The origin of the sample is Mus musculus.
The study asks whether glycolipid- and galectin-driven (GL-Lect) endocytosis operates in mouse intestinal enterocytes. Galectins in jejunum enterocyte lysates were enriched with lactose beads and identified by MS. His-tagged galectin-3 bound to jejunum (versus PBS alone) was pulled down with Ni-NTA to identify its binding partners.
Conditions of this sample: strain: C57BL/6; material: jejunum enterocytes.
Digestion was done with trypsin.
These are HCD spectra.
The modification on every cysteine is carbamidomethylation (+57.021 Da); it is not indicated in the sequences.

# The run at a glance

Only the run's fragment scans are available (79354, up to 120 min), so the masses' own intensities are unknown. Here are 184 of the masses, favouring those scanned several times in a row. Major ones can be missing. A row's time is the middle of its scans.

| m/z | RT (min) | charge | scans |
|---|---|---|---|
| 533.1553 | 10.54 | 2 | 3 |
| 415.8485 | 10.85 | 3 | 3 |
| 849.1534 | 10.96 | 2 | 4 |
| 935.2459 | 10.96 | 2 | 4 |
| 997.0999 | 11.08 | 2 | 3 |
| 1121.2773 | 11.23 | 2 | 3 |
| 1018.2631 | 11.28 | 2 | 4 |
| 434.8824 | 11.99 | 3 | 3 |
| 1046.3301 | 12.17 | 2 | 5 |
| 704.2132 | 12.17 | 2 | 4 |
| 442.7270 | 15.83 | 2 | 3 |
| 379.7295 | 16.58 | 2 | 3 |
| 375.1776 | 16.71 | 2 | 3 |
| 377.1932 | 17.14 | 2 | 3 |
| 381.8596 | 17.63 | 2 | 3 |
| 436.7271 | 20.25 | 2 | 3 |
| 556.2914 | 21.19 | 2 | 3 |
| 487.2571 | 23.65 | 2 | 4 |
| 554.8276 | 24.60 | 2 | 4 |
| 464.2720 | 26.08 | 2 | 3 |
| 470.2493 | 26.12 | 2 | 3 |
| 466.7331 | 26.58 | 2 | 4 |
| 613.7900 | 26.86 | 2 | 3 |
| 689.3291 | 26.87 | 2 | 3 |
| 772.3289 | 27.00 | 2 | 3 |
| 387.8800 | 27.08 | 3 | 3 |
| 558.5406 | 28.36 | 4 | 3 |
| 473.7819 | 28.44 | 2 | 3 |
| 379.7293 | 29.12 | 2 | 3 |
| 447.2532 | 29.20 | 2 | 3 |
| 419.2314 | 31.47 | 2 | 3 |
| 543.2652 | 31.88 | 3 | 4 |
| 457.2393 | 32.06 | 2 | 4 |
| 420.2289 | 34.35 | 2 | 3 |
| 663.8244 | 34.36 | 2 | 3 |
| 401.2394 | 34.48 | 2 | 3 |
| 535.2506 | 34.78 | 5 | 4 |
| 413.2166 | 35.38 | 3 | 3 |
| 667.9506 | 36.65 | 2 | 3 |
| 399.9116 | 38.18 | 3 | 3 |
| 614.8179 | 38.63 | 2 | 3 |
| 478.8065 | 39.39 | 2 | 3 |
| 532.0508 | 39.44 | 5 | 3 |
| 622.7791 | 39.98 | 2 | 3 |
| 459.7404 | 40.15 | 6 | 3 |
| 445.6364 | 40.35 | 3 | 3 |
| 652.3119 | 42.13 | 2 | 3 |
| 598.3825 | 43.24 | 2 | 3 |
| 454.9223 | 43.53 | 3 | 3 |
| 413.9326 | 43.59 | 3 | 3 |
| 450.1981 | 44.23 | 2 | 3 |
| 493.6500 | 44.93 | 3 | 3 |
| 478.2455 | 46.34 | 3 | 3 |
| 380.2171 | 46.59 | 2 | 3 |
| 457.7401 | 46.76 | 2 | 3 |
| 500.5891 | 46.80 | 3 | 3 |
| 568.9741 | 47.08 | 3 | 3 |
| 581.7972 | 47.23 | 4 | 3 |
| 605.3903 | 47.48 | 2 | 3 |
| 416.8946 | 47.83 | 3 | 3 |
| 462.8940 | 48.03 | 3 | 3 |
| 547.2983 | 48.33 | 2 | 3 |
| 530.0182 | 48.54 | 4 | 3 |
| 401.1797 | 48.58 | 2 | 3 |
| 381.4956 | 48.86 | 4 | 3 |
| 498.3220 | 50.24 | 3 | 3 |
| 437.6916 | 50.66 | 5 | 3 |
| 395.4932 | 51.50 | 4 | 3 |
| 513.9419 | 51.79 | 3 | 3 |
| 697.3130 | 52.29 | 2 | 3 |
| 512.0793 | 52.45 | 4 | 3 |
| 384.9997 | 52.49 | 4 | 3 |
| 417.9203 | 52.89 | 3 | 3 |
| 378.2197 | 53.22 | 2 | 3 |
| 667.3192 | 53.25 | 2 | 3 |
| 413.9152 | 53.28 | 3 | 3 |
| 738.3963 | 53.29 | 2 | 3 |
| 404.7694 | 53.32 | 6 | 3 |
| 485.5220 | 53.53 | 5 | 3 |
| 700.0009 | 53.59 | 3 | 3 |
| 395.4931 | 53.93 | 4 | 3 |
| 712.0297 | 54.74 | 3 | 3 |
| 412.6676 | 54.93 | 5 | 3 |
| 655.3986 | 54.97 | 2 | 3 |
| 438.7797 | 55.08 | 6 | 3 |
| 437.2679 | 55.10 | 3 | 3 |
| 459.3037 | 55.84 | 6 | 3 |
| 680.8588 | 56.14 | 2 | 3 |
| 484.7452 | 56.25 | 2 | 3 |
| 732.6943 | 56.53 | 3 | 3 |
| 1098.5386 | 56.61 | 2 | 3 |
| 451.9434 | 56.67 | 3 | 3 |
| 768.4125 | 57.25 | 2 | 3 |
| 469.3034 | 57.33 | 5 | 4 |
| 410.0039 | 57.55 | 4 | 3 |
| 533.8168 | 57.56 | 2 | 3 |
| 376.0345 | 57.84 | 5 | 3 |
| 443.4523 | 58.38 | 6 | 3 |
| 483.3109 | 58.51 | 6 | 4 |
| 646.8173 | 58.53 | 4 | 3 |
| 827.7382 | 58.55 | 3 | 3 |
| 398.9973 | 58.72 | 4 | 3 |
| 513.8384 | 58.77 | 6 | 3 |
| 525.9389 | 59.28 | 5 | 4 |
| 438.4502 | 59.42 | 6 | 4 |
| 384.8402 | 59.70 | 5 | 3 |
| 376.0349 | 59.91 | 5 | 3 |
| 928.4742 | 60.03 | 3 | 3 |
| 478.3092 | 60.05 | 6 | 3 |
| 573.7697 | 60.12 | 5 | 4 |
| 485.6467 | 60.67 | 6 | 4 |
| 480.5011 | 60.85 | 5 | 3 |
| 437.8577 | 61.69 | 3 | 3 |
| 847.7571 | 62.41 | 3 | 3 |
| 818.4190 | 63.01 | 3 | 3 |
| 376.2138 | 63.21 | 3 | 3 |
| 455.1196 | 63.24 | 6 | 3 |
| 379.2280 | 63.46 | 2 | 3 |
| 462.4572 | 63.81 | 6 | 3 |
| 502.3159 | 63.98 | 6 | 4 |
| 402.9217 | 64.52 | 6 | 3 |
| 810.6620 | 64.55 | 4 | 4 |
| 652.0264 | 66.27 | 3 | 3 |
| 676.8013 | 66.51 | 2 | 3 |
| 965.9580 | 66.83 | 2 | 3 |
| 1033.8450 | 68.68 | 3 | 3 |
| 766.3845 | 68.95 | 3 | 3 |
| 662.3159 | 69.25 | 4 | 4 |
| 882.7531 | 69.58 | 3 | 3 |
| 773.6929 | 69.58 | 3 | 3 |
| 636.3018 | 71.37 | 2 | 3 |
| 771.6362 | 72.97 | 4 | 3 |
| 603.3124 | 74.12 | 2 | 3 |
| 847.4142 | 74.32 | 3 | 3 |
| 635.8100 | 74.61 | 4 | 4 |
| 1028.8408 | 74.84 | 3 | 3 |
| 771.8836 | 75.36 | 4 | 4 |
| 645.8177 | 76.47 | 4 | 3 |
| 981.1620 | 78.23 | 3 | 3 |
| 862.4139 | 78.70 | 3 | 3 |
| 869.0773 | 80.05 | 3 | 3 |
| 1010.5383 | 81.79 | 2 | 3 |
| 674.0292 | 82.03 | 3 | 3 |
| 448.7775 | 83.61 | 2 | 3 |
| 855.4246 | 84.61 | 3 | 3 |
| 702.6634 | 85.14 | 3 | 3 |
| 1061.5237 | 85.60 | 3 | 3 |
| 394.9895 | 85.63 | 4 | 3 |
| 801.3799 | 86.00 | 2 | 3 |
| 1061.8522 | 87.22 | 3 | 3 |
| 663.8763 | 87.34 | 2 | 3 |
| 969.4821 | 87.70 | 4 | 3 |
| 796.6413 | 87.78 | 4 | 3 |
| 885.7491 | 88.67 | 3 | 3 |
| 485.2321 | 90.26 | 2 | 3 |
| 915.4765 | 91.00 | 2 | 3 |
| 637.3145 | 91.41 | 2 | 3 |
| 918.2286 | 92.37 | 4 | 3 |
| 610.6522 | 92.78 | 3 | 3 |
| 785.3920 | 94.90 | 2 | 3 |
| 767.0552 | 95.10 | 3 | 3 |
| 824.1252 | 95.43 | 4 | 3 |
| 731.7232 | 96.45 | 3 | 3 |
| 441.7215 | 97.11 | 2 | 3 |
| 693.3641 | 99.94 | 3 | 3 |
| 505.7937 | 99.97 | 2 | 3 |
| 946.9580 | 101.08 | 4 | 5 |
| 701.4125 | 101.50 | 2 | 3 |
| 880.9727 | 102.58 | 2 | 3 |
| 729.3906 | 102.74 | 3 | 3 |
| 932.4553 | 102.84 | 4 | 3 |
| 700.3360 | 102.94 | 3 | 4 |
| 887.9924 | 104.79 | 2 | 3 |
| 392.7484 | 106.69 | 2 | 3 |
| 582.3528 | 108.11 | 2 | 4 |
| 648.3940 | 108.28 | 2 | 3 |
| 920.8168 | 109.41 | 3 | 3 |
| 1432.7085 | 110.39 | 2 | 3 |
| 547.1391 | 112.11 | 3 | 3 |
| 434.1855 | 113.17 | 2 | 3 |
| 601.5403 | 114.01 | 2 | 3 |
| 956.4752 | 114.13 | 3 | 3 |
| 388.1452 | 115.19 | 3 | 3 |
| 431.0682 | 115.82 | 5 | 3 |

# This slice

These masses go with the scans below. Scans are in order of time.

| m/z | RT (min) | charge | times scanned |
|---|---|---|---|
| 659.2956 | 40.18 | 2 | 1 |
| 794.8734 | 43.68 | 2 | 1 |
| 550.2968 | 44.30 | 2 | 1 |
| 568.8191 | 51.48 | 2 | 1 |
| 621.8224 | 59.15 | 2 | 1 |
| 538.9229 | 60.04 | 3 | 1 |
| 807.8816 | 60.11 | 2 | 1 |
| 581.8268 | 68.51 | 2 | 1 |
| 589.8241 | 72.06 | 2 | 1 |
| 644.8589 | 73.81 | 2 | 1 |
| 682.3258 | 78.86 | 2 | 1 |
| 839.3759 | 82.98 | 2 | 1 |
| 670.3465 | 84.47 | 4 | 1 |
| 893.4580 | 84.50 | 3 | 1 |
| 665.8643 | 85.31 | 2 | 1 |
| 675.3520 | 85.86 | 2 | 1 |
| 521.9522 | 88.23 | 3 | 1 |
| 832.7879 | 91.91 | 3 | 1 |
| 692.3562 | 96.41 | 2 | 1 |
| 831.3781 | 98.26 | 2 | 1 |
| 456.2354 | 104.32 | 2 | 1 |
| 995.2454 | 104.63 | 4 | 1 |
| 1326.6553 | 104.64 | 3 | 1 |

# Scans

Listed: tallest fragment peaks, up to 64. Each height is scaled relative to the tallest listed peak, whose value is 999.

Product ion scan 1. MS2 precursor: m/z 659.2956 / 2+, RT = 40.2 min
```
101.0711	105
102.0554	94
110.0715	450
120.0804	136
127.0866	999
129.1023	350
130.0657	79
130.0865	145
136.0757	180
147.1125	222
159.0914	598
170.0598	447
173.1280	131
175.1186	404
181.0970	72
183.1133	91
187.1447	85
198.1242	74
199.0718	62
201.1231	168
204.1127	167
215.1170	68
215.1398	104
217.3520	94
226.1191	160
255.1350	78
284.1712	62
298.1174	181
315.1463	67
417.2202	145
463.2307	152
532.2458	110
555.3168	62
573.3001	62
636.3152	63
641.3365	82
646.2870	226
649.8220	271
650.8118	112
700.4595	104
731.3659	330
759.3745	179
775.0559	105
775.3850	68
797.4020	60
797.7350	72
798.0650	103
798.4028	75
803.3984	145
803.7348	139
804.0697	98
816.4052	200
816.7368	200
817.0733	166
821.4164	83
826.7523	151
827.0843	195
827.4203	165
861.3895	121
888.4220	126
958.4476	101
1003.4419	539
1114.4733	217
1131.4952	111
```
Likeliest peptide: WQDELNDQNR (0.99)
Fragment matches: 175.1186 y1; 417.2202 y3; 532.2458 y4; 646.2870 y5; 759.3745 y6; 888.4220 y7; 1003.4419 y8; 1131.4952 y9; 315.1463 b2; 1114.4733 y9-NH3; 298.1174 b2-NH3; 101.0711 imm(Q); 102.0554 imm(E); 159.0914 imm(W)

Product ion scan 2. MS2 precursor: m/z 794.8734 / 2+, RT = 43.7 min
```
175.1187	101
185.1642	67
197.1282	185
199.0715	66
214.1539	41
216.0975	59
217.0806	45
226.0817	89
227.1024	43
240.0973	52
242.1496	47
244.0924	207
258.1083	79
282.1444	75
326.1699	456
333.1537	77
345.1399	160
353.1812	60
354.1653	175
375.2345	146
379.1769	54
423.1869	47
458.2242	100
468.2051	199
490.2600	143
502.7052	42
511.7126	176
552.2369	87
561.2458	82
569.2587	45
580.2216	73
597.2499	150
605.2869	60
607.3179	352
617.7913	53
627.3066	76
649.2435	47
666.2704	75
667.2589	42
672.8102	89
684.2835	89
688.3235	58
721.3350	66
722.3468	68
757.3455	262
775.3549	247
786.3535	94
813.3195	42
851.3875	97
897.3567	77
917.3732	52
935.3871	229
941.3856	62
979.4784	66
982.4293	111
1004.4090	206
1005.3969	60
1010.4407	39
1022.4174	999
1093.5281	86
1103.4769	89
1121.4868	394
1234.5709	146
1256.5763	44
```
Likeliest peptide: FGQYNKEDPTSFR (0.90)
Fragment matches: 175.1187 y1; 607.3179 y5; 722.3468 y6; 851.3875 y7; 979.4784 y8; 1093.5281 y9; 1256.5763 y10; 721.3350 y12++; 333.1537 b3; 982.4293 b8; 786.3535 prec-NH3++

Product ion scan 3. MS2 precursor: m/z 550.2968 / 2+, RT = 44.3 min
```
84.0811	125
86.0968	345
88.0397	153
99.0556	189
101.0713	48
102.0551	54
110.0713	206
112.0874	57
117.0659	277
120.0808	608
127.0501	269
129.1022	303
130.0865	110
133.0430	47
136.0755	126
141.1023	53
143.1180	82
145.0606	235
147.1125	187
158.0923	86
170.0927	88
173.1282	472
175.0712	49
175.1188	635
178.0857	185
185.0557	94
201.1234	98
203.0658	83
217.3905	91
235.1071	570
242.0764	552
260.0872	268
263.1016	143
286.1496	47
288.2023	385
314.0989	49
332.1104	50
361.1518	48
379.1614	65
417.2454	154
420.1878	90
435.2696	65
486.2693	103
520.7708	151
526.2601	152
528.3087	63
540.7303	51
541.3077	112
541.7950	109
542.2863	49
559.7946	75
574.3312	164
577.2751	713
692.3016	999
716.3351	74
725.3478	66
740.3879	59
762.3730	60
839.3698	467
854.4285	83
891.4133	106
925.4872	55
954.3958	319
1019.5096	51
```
Likeliest peptide: no confident match

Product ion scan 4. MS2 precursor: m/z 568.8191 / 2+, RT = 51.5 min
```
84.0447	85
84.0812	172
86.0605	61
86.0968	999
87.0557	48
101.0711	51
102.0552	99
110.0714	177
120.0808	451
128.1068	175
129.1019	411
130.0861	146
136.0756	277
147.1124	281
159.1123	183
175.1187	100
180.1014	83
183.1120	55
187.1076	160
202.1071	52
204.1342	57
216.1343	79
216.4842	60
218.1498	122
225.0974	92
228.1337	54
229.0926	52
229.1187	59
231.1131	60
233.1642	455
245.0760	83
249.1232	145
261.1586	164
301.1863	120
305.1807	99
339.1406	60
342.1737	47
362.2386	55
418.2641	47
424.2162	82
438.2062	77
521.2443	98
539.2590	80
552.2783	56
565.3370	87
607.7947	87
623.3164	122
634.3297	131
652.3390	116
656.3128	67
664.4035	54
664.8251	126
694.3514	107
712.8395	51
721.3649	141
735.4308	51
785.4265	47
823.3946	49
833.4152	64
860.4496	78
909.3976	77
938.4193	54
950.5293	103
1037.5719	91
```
Likeliest peptide: VSGGTAVFITGK (0.99)
Fragment matches: 147.1124 y1; 204.1342 y2; 305.1807 y3; 418.2641 y4; 565.3370 y5; 664.4035 y6; 735.4308 y7; 950.5293 y10; 1037.5719 y11; 187.1076 b2; 129.1019 y1-H2O; 130.0861 y1-NH3; 159.1123 a2; 216.1343 a3; 84.0812 imm(K-NH3); 86.0968 imm(L/I); 120.0808 imm(F)
Probably mixed in: SHNVTLIDEAAQNYK (3+, m/z 568.29): 225.0974 b2; 339.1406 b3; 424.2162 y3; 438.2062 b4; 539.2590 b5; 552.2783 y4; 623.3164 y5; 652.3390 b6; 694.3514 y6; 823.3946 y7; 938.4193 y8

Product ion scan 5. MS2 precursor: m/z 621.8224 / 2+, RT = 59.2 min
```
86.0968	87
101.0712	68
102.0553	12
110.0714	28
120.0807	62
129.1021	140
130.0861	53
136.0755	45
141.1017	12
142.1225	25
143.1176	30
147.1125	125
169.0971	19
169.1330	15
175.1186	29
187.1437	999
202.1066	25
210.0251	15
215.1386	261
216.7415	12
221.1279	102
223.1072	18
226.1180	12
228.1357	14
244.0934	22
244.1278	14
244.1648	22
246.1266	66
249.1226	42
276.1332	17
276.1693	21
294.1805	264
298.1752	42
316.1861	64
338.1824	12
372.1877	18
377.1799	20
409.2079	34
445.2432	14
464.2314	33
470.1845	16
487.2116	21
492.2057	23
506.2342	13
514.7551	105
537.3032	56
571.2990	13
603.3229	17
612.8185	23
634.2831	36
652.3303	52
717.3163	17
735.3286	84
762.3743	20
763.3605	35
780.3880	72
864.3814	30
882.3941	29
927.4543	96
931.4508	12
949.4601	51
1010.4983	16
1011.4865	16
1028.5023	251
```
Likeliest peptide: TITFQDKDFK (0.99)
Fragment matches: 147.1125 y1; 294.1805 y2; 409.2079 y3; 537.3032 y4; 652.3303 y5; 780.3880 y6; 927.4543 y7; 464.2314 y7++; 1028.5023 y8; 514.7551 y8++; 571.2990 y9++; 215.1386 b2; 316.1861 b3; 949.4601 b8; 129.1021 y1-H2O; 130.0861 y1-NH3; 276.1693 y2-H2O; 762.3743 y6-H2O; 763.3605 y6-NH3; 1010.4983 y8-H2O; 298.1752 b3-H2O; 445.2432 b4-H2O; 931.4508 b8-H2O; 187.1437 a2; 612.8185 prec-H2O++; 221.1279 internal TF-CO; 244.0934 internal QD; 244.1278 internal DK; 249.1226 internal TF; 276.1332 internal FQ; 372.1877 internal QDK; 377.1799 internal TFQ; 487.2116 internal QDKD; 492.2057 internal TFQD; 86.0968 imm(L/I); 101.0712 imm(Q); 120.0807 imm(F)

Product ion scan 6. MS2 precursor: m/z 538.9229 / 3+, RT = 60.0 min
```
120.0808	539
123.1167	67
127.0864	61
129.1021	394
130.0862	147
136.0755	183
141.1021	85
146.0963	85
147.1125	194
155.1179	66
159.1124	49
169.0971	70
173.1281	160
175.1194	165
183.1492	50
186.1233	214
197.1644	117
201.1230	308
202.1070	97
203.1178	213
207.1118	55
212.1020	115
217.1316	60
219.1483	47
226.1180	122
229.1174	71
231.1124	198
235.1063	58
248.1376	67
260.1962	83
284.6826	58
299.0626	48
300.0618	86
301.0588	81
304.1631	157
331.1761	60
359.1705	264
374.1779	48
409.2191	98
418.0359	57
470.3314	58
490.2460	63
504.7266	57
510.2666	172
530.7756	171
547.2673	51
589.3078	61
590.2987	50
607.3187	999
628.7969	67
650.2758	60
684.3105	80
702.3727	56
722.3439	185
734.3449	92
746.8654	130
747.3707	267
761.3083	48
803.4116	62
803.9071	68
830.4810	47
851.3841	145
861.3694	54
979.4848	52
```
Against scan 2, this peptide measures about 26.01 Da heavier. The peaks in common include scan 2's y1, y5, y6, y7 and y8. Moved by the same mass: that scan's b3 to 359.1705.
Likeliest peptide: [+26.0157]-FGQYNKEDPTSFR (0.75)
Fragment matches: 175.1194 y1; 409.2191 y3; 510.2666 y4; 607.3187 y5; 304.1631 y5++; 722.3439 y6; 851.3841 y7; 979.4848 y8; 490.2460 y8++; 547.2673 y9++; 628.7969 y10++; 231.1124 b2; 359.1705 b3; 504.7266 b8++; 589.3078 y5-H2O; 590.2987 y5-NH3; 684.3105 y11-NH3++; 374.1779 b6-NH3++; 146.0963 a1; 203.1178 a2; 331.1761 a3; 207.1118 internal SF-CO; 235.1063 internal SF; 120.0808 imm(F); 136.0755 imm(Y)

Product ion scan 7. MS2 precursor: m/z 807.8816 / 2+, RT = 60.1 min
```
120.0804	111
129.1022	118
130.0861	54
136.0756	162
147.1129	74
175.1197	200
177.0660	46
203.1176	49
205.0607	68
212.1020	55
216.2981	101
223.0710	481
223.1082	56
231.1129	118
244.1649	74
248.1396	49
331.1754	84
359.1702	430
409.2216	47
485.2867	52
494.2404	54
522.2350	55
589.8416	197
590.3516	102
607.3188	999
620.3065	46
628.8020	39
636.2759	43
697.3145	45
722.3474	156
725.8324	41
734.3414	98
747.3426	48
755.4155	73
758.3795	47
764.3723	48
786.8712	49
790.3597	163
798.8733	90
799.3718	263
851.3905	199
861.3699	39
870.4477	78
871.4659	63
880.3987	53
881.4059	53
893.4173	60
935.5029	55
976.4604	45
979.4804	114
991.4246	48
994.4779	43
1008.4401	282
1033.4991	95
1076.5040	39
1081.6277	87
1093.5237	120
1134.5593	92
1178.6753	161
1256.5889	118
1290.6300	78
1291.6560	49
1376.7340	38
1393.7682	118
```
Compared with scan 2, the neutral mass is about 26.02 Da heavier. Shared peaks include that scan's y1, y5, y6, y7, y8, y9 and y10. Shifted by that mass: that scan's b3 to 359.1702, b8 to 1008.4401.
Likeliest peptide: [+26.0157]-FGQYNKEDPTSFR (0.75)
Fragment matches: 175.1197 y1; 409.2216 y3; 607.3188 y5; 722.3474 y6; 851.3905 y7; 979.4804 y8; 1093.5237 y9; 1256.5889 y10; 628.8020 y10++; 231.1129 b2; 359.1702 b3; 522.2350 b4; 636.2759 b5; 764.3723 b6; 893.4173 b7; 1008.4401 b8; 1076.5040 y9-NH3; 747.3426 b6-NH3; 991.4246 b8-NH3; 203.1176 a2; 331.1754 a3; 494.2404 a4; 798.8733 prec-H2O++; 799.3718 prec-NH3++; 120.0804 imm(F); 136.0756 imm(Y)

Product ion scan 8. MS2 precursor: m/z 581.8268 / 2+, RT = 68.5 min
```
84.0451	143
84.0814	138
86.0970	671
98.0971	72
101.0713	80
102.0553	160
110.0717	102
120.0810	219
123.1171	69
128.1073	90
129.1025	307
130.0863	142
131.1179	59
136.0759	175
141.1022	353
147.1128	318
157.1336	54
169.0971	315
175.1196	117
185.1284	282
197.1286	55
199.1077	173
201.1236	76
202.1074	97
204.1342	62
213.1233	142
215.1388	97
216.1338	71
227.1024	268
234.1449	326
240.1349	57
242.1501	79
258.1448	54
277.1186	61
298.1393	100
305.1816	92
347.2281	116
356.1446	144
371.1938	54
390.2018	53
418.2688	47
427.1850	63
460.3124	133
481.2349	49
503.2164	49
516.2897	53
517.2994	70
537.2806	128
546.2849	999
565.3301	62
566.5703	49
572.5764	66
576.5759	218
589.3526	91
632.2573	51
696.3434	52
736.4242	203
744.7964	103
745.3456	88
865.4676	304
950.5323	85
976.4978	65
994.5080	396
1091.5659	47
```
Against scan 4, this peptide measures about 26.02 Da heavier. Shared peaks include that scan's y1, y2, y3, y4, y5 and y10. Moved by the same mass: scan 4's b2 to 213.1233.
Likeliest peptide: [+26.0157]-VSGGTAVFITGK (0.70)
Fragment matches: 147.1128 y1; 204.1342 y2; 305.1816 y3; 418.2688 y4; 565.3301 y5; 950.5323 y10; 213.1233 b2; 129.1025 y1-H2O; 130.0863 y1-NH3; 98.0971 a1; 185.1284 a2; 242.1501 a3; 84.0814 imm(K-NH3); 86.0970 imm(L/I); 120.0810 imm(F)

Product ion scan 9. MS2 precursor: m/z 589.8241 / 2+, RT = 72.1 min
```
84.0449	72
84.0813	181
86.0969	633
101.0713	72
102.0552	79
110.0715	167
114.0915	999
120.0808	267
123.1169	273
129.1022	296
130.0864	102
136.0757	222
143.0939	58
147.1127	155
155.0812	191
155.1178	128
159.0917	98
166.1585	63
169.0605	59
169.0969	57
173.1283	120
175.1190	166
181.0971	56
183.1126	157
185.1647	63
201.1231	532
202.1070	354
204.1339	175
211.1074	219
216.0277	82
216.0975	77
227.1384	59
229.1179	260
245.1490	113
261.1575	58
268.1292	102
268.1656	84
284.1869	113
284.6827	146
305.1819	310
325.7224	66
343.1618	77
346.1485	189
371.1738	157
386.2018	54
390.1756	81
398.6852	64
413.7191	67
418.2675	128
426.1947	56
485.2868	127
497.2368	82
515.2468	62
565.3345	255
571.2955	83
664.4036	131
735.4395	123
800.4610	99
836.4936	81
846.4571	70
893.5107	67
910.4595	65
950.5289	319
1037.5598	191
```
Against scan 4, the neutral mass is about 42.01 Da heavier. Shared peaks include that scan's y2, y3, y4, y5, y6, y7, y10 and y11. Shifted by that mass: scan 4's b2 to 229.1179.
Likeliest peptide: [+42.0106]-VSGGTAVFITGK (0.85)
Fragment matches: 147.1127 y1; 204.1339 y2; 305.1819 y3; 418.2675 y4; 565.3345 y5; 664.4036 y6; 735.4395 y7; 836.4936 y8; 893.5107 y9; 950.5289 y10; 1037.5598 y11; 229.1179 b2; 343.1618 b4; 515.2468 b6; 129.1022 y1-H2O; 130.0864 y1-NH3; 211.1074 b2-H2O; 268.1292 b3-H2O; 426.1947 b5-H2O; 497.2368 b6-H2O; 114.0915 a1; 201.1231 a2; 216.0975 internal GGT; 261.1575 internal FI; 84.0813 imm(K-NH3); 86.0969 imm(L/I); 120.0808 imm(F)

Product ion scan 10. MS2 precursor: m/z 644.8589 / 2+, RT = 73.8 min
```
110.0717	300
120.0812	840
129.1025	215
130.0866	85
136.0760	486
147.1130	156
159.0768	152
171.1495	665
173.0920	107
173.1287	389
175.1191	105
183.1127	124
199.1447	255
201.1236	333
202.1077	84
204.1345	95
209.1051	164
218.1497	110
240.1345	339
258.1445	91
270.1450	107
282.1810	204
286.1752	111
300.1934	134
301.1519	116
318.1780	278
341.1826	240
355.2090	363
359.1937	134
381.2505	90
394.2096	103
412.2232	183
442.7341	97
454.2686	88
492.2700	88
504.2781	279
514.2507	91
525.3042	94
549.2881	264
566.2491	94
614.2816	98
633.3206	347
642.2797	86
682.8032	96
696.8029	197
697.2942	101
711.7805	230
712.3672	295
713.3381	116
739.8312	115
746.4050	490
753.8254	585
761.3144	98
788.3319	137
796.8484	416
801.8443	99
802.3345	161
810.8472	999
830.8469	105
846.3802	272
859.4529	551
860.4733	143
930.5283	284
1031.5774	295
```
Likeliest peptide: ASVTALIESVNGK (0.99)
Fragment matches: 147.1130 y1; 204.1345 y2; 318.1780 y3; 504.2781 y5; 633.3206 y6; 746.4050 y7; 930.5283 y9; 1031.5774 y10; 159.0768 b2; 258.1445 b3; 359.1937 b4; 129.1025 y1-H2O; 130.0866 y1-NH3; 301.1519 y3-NH3; 240.1345 b3-H2O; 341.1826 b4-H2O; 412.2232 b5-H2O; 525.3042 b6-H2O; 286.1752 internal TAL

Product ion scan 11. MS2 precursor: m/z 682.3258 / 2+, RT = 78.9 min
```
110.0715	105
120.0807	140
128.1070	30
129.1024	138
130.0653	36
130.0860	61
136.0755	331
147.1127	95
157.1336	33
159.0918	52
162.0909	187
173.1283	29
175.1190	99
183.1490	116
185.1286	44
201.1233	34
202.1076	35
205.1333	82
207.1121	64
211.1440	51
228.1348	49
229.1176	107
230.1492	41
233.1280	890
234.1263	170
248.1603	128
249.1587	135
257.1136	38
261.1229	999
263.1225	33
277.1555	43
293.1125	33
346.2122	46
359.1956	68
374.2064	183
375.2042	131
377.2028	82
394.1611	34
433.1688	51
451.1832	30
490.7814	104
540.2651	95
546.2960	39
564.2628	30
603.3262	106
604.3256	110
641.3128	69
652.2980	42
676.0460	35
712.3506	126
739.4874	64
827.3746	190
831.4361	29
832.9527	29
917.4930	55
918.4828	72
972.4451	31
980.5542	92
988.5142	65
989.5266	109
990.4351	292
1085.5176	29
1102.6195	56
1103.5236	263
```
Likeliest peptide: [+26.0157]-YALYDATYETK (0.85)
Fragment matches: 147.1127 y1; 248.1603 y2; 377.2028 y3; 540.2651 y4; 641.3128 y5; 712.3506 y6; 827.3746 y7; 990.4351 y8; 1103.5236 y9; 261.1229 b2; 374.2064 b3; 652.2980 b5; 129.1024 y1-H2O; 130.0860 y1-NH3; 230.1492 y2-H2O; 359.1956 y3-H2O; 1085.5176 y9-H2O; 162.0909 a1; 233.1280 a2; 346.2122 a3; 157.1336 internal AL-CO; 185.1286 internal AL; 249.1587 internal LY-CO; 277.1555 internal LY; 293.1125 internal YE; 394.1611 internal TYE; 451.1832 internal YDAT; 136.0755 imm(Y)

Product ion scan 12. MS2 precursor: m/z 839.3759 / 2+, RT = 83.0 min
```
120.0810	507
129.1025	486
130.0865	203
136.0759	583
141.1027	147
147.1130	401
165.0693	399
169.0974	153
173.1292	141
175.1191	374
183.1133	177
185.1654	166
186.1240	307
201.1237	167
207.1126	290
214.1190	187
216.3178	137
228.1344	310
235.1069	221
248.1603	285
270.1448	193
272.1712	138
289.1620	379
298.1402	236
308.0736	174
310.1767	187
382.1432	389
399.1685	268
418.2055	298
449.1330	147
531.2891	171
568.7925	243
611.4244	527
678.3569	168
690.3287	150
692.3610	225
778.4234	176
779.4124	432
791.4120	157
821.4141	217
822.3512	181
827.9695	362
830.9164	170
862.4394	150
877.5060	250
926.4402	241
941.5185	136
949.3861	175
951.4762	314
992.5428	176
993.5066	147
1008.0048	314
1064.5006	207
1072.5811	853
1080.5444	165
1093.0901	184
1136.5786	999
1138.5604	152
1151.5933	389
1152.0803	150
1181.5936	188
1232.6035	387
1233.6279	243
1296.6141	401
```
Likeliest peptide: AYM[+15.9949]CPLM[+15.9949]TFIEGGR (0.99)
Fragment matches: 175.1191 y1; 289.1620 y3; 418.2055 y4; 531.2891 y5; 678.3569 y6; 779.4124 y7; 926.4402 y8; 1136.5786 y10; 568.7925 y10++; 1296.6141 y11; 235.1069 b2; 382.1432 b3; 862.4394 y8-CH4SO; 1072.5811 y10-CH4SO; 1232.6035 y11-CH4SO; 207.1126 a2; 120.0810 imm(F); 136.0759 imm(Y)

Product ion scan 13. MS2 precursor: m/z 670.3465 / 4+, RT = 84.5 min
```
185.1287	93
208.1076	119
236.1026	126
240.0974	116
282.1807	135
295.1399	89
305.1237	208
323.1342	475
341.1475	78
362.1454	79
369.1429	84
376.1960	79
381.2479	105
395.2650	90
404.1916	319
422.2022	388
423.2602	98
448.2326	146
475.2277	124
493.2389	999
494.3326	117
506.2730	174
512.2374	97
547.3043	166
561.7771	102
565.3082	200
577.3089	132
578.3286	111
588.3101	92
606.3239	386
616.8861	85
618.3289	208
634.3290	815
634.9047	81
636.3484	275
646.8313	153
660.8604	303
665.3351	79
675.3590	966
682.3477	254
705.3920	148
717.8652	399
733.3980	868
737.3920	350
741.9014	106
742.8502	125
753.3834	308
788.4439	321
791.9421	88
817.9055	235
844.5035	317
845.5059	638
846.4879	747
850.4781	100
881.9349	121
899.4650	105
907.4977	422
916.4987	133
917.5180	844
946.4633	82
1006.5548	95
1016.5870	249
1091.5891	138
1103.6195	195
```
Likeliest peptide: AVFWHSSAHVLGAAAEQQLGAVLCR (0.99)
Fragment matches: 448.2326 y3; 547.3043 y4; 675.3590 y6; 788.4439 y7; 916.4987 y8; 512.2374 b9++; 561.7771 b10++; 646.8313 b12++; 682.3477 b13++; 717.8652 b14++; 753.3834 b15++; 817.9055 b16++; 881.9349 b17++
Probably mixed in: AIFTTGQGASAVGLTAYVQR (3+, m/z 671.02): 185.1287 b2; 565.3082 y4; 636.3484 y5; 737.3920 y6; 850.4781 y7; 907.4977 y8

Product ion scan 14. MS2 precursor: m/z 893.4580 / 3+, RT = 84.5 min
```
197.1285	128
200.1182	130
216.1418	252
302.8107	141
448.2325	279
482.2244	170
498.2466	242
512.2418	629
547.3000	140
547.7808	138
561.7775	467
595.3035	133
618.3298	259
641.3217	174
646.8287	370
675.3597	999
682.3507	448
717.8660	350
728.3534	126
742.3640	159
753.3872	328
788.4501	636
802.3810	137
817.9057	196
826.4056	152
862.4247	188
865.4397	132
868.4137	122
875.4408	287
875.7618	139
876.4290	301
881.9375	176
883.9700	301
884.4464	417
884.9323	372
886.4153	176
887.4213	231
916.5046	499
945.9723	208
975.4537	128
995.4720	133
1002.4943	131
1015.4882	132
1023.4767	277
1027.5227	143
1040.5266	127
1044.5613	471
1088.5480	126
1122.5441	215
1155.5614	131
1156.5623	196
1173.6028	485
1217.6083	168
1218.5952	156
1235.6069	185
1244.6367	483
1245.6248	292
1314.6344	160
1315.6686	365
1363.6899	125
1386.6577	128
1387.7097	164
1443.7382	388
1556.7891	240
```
The same neutral mass as scan 13, in a different charge state and at about the same time. Recurring here: that scan's b15++, b16++, b17++, y3, y4, y6, y7 and y8.
Likeliest peptide: AVFWHSSAHVLGAAAEQQLGAVLCR (0.99)
Fragment matches: 448.2325 y3; 547.3000 y4; 618.3298 y5; 675.3597 y6; 788.4501 y7; 916.5046 y8; 1044.5613 y9; 1173.6028 y10; 1244.6367 y11; 1315.6686 y12; 1443.7382 y14; 641.3217 b5; 728.3534 b6; 886.4153 b8; 1023.4767 b9; 512.2418 b9++; 1122.5441 b10; 561.7775 b10++; 646.8287 b12++; 1363.6899 b13; 682.3507 b13++; 717.8660 b14++; 753.3872 b15++; 817.9057 b16++; 881.9375 b17++; 945.9723 b18++; 1002.4943 b19++; 1027.5227 y9-NH3; 1156.5623 y10-NH3; 1245.6248 y23-H2O++; 868.4137 b8-H2O; 1217.6083 b11-H2O

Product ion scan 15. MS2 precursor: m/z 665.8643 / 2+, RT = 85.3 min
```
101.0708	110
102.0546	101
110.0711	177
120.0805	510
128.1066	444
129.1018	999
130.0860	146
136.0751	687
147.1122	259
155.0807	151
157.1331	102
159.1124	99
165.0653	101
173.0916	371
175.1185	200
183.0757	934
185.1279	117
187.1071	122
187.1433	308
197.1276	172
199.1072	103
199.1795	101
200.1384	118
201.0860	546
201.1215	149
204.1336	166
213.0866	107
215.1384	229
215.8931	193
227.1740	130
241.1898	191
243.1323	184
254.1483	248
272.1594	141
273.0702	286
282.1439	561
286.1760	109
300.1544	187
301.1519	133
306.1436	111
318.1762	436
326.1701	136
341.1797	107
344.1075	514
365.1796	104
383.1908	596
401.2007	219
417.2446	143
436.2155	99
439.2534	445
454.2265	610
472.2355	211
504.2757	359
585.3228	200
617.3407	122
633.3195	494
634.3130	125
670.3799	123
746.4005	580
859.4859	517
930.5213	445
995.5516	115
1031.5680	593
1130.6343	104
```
Relative to scan 10, the neutral mass is about 42.01 Da heavier. The peaks in common include scan 10's y1, y2, y3, y5, y6, y7, y9 and y10. Moved by the same mass: scan 10's b2 to 201.0860, b3 to 300.1544, b4 to 401.2007.
Likeliest peptide: [+42.0106]-ASVTALIESVNGK (0.90)
Fragment matches: 147.1122 y1; 204.1336 y2; 318.1762 y3; 417.2446 y4; 504.2757 y5; 633.3195 y6; 746.4005 y7; 859.4859 y8; 930.5213 y9; 1031.5680 y10; 1130.6343 y11; 201.0860 b2; 300.1544 b3; 401.2007 b4; 472.2355 b5; 585.3228 b6; 129.1018 y1-H2O; 130.0860 y1-NH3; 187.1071 y2-NH3; 301.1519 y3-NH3; 183.0757 b2-H2O; 282.1439 b3-H2O; 383.1908 b4-H2O; 454.2265 b5-H2O; 173.0916 a2; 272.1594 a3; 157.1331 internal AL-CO; 185.1279 internal AL; 199.1795 internal LI-CO; 201.1215 internal VT; 215.1384 internal IE-CO; 227.1740 internal LI; 243.1323 internal IE; 286.1760 internal TAL; 102.0546 imm(E)

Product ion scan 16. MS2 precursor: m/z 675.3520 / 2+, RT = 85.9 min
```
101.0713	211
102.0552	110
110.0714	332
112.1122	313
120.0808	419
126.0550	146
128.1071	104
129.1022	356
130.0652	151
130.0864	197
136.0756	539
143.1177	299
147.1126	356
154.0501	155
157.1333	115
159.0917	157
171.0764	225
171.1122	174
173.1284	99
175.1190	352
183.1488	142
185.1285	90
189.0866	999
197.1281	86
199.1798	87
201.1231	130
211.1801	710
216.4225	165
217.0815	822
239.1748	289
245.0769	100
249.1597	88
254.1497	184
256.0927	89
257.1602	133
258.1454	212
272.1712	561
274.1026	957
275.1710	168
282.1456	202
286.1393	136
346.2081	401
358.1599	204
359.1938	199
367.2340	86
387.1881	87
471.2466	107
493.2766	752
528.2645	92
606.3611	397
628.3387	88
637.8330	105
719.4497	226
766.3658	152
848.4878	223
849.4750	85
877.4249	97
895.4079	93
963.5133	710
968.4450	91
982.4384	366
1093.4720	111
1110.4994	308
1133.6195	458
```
Likeliest peptide: SEGLDELIFAQK (0.99)
Fragment matches: 147.1126 y1; 275.1710 y2; 346.2081 y3; 493.2766 y4; 606.3611 y5; 719.4497 y6; 848.4878 y7; 963.5133 y8; 1133.6195 y10; 217.0815 b2; 274.1026 b3; 387.1881 b4; 129.1022 y1-H2O; 130.0864 y1-NH3; 257.1602 y2-H2O; 258.1454 y2-NH3; 256.0927 b3-H2O; 189.0866 a2; 359.1938 a4; 143.1177 internal GL-CO; 171.1122 internal GL; 245.0769 internal DE; 286.1393 internal GLD; 358.1599 internal LDE; 471.2466 internal LDEL; 101.0713 imm(Q); 102.0552 imm(E); 120.0808 imm(F)

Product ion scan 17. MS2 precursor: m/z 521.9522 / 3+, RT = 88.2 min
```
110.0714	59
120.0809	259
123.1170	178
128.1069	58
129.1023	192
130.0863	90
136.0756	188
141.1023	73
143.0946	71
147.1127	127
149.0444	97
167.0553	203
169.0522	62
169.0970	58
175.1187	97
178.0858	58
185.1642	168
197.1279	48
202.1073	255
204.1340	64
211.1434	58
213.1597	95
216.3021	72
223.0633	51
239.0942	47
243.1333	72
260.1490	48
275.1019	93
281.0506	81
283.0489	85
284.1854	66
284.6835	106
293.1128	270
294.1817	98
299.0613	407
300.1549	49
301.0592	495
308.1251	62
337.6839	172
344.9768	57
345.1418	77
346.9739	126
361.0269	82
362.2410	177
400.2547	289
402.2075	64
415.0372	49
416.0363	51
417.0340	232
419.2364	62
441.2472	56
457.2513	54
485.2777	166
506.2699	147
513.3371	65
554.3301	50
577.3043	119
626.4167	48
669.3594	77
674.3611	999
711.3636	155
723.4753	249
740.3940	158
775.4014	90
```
Likeliest peptide: GALKDPEIADLFFK (0.90)
Fragment matches: 147.1127 y1; 294.1817 y2; 441.2472 y3; 554.3301 y4; 669.3594 y5; 740.3940 y6; 485.2777 b5; 711.3636 b7; 129.1023 y1-H2O; 130.0863 y1-NH3; 120.0809 imm(F)

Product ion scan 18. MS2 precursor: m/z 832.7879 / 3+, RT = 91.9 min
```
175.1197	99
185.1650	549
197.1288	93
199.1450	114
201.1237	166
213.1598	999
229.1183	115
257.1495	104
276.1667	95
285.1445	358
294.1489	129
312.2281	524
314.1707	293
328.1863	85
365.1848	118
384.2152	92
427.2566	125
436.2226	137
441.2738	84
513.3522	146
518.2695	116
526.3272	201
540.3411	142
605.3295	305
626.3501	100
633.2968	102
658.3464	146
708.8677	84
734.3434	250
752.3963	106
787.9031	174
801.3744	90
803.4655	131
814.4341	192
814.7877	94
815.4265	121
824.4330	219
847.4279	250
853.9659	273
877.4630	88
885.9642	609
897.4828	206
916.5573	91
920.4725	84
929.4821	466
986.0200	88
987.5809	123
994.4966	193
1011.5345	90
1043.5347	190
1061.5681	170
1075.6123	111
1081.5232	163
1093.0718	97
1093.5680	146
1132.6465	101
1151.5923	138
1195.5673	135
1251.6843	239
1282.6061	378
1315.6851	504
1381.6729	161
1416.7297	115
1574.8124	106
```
Likeliest peptide: LVVVDISPVGTTPGSHIGAFIAAM[+15.9949]K (0.99)
Fragment matches: 294.1489 y2; 365.1848 y3; 436.2226 y4; 824.4330 y8; 1315.6851 y13; 658.3464 y13++; 1416.7297 y14; 708.8677 y14++; 1574.8124 y16; 787.9031 y16++; 885.9642 y18++; 929.4821 y19++; 986.0200 y20++; 1043.5347 y21++; 1093.0718 y22++; 213.1598 b2; 312.2281 b3; 526.3272 b5; 1251.6843 y13-CH4SO; 626.3501 y13-CH4SO++; 853.9659 y18-CH4SO++; 897.4828 y19-CH4SO++; 920.4725 y19-H2O++; 1011.5345 y21-CH4SO++; 185.1650 a2; 197.1288 internal PV; 199.1450 internal VV; 201.1237 internal IS; 229.1183 internal DI; 314.1707 internal VVD; 328.1863 internal VDI; 427.2566 internal VVDI; 1093.5680 y22++ 13C

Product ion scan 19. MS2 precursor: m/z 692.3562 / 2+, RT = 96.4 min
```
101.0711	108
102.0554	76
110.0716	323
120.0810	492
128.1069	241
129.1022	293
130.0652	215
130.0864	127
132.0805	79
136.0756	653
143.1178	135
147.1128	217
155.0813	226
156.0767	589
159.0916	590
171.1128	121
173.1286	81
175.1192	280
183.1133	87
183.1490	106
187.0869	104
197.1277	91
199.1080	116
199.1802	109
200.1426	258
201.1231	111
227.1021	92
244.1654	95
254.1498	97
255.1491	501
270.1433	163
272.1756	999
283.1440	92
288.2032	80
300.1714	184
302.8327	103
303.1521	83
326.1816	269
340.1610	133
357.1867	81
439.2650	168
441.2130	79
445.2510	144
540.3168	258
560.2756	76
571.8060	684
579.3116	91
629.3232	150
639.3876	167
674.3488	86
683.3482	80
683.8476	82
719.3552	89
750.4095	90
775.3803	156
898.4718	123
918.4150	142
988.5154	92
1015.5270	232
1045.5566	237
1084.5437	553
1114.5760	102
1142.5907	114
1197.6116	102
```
Likeliest peptide: WLGEMQVTLGLH (0.99)
Fragment matches: 156.0767 y1; 326.1816 y3; 439.2650 y4; 540.3168 y5; 639.3876 y6; 898.4718 y8; 1084.5437 y10; 1197.6116 y11; 300.1714 b2; 357.1867 b3; 750.4095 y7-NH3; 272.1756 a2; 683.3482 prec-H2O++; 683.8476 prec-NH3++; 101.0711 imm(Q); 102.0554 imm(E); 110.0716 imm(H); 159.0916 imm(W)

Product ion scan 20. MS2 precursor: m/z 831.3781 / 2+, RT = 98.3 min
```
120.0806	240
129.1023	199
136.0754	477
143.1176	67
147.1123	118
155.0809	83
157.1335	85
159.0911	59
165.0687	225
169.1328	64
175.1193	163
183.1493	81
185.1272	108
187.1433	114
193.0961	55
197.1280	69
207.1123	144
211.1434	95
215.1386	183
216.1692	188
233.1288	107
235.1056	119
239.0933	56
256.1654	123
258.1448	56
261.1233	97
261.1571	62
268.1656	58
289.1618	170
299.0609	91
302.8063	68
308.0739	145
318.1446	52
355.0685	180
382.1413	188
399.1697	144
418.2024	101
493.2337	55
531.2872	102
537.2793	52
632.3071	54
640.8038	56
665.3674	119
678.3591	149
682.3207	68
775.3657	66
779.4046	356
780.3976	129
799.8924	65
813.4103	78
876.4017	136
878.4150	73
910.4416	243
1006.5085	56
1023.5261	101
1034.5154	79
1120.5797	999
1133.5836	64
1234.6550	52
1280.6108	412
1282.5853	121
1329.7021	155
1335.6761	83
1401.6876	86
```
Compared with scan 12, this peptide measures about 16.00 Da lighter. Recurring here: scan 12's b2, b3, y1, y3, y4, y5, y6 and y7. Moved by the same mass: scan 12's y8 to 910.4416, y10 to 1120.5797, y11 to 1280.6108.
Likeliest peptide: AYM[+15.9949]CPLMTFIEGGR (0.99)
Fragment matches: 175.1193 y1; 289.1618 y3; 418.2024 y4; 531.2872 y5; 678.3591 y6; 779.4046 y7; 910.4416 y8; 1023.5261 y9; 1120.5797 y10; 1280.6108 y11; 640.8038 y11++; 235.1056 b2; 382.1413 b3; 1006.5085 y9-NH3; 318.1446 b3-CH4SO; 207.1123 a2; 183.1493 internal PL-CO; 211.1434 internal PL; 261.1571 internal FI; 308.0739 internal M[+15.9949]C; 120.0806 imm(F); 136.0754 imm(Y)

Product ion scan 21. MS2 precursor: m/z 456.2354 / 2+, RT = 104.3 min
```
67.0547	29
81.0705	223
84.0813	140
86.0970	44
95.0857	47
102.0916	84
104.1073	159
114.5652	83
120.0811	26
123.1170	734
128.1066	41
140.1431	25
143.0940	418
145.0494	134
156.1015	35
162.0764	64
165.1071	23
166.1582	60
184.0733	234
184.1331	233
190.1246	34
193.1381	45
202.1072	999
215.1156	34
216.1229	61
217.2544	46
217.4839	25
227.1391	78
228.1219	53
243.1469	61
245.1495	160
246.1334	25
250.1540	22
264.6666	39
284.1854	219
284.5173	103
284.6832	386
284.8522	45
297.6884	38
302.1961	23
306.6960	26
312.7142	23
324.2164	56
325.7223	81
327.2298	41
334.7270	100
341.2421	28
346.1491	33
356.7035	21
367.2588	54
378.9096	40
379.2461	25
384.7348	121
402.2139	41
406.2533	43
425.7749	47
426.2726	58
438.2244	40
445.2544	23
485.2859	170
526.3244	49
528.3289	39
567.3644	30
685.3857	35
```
Likeliest peptide: none found

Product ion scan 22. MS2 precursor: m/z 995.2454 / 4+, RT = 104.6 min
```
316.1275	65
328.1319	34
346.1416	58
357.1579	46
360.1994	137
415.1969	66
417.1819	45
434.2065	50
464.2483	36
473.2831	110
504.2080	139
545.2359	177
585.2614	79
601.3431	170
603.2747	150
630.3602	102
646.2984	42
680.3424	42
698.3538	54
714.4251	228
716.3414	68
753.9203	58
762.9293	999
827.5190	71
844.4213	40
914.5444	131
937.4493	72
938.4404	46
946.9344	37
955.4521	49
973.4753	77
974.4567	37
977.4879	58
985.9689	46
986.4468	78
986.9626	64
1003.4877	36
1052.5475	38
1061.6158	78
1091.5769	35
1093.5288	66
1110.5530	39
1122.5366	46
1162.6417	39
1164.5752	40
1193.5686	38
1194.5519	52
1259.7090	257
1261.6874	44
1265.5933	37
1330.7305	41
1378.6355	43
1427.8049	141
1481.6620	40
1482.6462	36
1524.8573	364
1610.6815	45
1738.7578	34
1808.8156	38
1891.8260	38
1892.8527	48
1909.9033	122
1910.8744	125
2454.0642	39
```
Likeliest peptide: STWEVIQESEDFKQTTPM[+15.9949]TAQPPAPTFSLLQIGQR (0.99)
Fragment matches: 360.1994 y3; 473.2831 y4; 601.3431 y5; 714.4251 y6; 827.5190 y7; 914.5444 y8; 1061.6158 y9; 1162.6417 y10; 1259.7090 y11; 630.3602 y11++; 1330.7305 y12; 1427.8049 y13; 1524.8573 y14; 762.9293 y14++; 504.2080 b4; 603.2747 b5; 844.4213 b7; 973.4753 b8; 1808.8156 b15; 1909.9033 b16; 955.4521 b16++; 753.9203 y14-H2O++; 357.1579 b3-H2O; 585.2614 b5-H2O; 698.3538 b6-H2O; 1892.8527 b16-NH3; 946.9344 b16-NH3++; 316.1275 internal WE; 328.1319 internal TPM[+15.9949]-H2O; 346.1416 internal TPM[+15.9949]; 415.1969 internal WEV; 417.1819 internal PM[+15.9949]TA; 464.2483 internal PPAPT; 545.2359 internal PM[+15.9949]TAQ

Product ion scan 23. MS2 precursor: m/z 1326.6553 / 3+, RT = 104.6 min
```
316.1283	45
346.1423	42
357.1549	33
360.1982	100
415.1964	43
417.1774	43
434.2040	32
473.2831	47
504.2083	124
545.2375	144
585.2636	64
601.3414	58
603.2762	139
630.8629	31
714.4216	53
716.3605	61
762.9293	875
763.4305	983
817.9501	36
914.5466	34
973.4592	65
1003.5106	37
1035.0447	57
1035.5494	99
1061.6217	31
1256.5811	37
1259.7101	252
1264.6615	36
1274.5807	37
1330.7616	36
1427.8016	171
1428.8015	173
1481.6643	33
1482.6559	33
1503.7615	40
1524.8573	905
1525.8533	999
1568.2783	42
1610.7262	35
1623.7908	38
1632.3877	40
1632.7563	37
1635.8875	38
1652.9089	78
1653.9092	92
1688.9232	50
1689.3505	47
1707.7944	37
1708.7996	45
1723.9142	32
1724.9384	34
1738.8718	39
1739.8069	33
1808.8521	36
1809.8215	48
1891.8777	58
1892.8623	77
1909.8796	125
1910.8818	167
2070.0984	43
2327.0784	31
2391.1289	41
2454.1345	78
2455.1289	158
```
The same neutral mass as scan 22, at another charge and at about the same time. Shared peaks include scan 22's y4, y5, y6, y8, y11, y13, y14 and y14++.
Likeliest peptide: STWEVIQESEDFKQTTPM[+15.9949]TAQPPAPTFSLLQIGQR (0.99)
Fragment matches: 360.1982 y3; 473.2831 y4; 601.3414 y5; 714.4216 y6; 914.5466 y8; 1259.7101 y11; 1427.8016 y13; 1524.8573 y14; 762.9293 y14++; 1652.9089 y15; 1035.0447 y19++; 504.2083 b4; 603.2762 b5; 716.3605 b6; 973.4592 b8; 1707.7944 b14; 1909.8796 b16; 1635.8875 y15-NH3; 817.9501 y15-H2O++; 357.1549 b3-H2O; 585.2636 b5-H2O; 1891.8777 b16-H2O; 1892.8623 b16-NH3; 316.1283 internal WE; 346.1423 internal TPM[+15.9949]; 415.1964 internal WEV; 417.1774 internal TWE; 545.2375 internal PM[+15.9949]TAQ; 763.4305 y14++ 13C; 1035.5494 y19++ 13C; 1428.8015 y13 13C; 1525.8533 y14 13C; 1653.9092 y15 13C; 1708.7996 b14 13C; 1910.8818 b16 13C

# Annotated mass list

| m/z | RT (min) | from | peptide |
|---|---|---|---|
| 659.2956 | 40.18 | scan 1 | WQDELNDQNR |
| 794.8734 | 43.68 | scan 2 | FGQYNKEDPTSFR |
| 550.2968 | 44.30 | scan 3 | not assigned |
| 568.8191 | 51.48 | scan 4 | VSGGTAVFITGK |
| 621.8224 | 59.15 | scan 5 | TITFQDKDFK |
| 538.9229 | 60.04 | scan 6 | [+26.0157]-FGQYNKEDPTSFR (uncertain) |
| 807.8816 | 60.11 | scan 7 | [+26.0157]-FGQYNKEDPTSFR (uncertain) |
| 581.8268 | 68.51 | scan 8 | [+26.0157]-VSGGTAVFITGK (uncertain) |
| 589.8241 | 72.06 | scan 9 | [+42.0106]-VSGGTAVFITGK |
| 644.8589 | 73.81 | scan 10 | ASVTALIESVNGK |
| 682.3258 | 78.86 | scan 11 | [+26.0157]-YALYDATYETK |
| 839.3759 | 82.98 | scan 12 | AYM[+15.9949]CPLM[+15.9949]TFIEGGR |
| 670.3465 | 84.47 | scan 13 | AVFWHSSAHVLGAAAEQQLGAVLCR |
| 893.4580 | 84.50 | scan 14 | AVFWHSSAHVLGAAAEQQLGAVLCR |
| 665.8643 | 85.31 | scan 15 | [+42.0106]-ASVTALIESVNGK |
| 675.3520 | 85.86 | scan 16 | SEGLDELIFAQK |
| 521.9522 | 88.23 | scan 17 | GALKDPEIADLFFK |
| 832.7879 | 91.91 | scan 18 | LVVVDISPVGTTPGSHIGAFIAAM[+15.9949]K |
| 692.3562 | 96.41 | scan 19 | WLGEMQVTLGLH |
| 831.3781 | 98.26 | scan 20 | AYM[+15.9949]CPLMTFIEGGR |
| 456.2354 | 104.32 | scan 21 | not assigned |
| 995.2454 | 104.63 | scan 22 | STWEVIQESEDFKQTTPM[+15.9949]TAQPPAPTFSLLQIGQR |
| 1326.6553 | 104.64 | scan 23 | STWEVIQESEDFKQTTPM[+15.9949]TAQPPAPTFSLLQIGQR |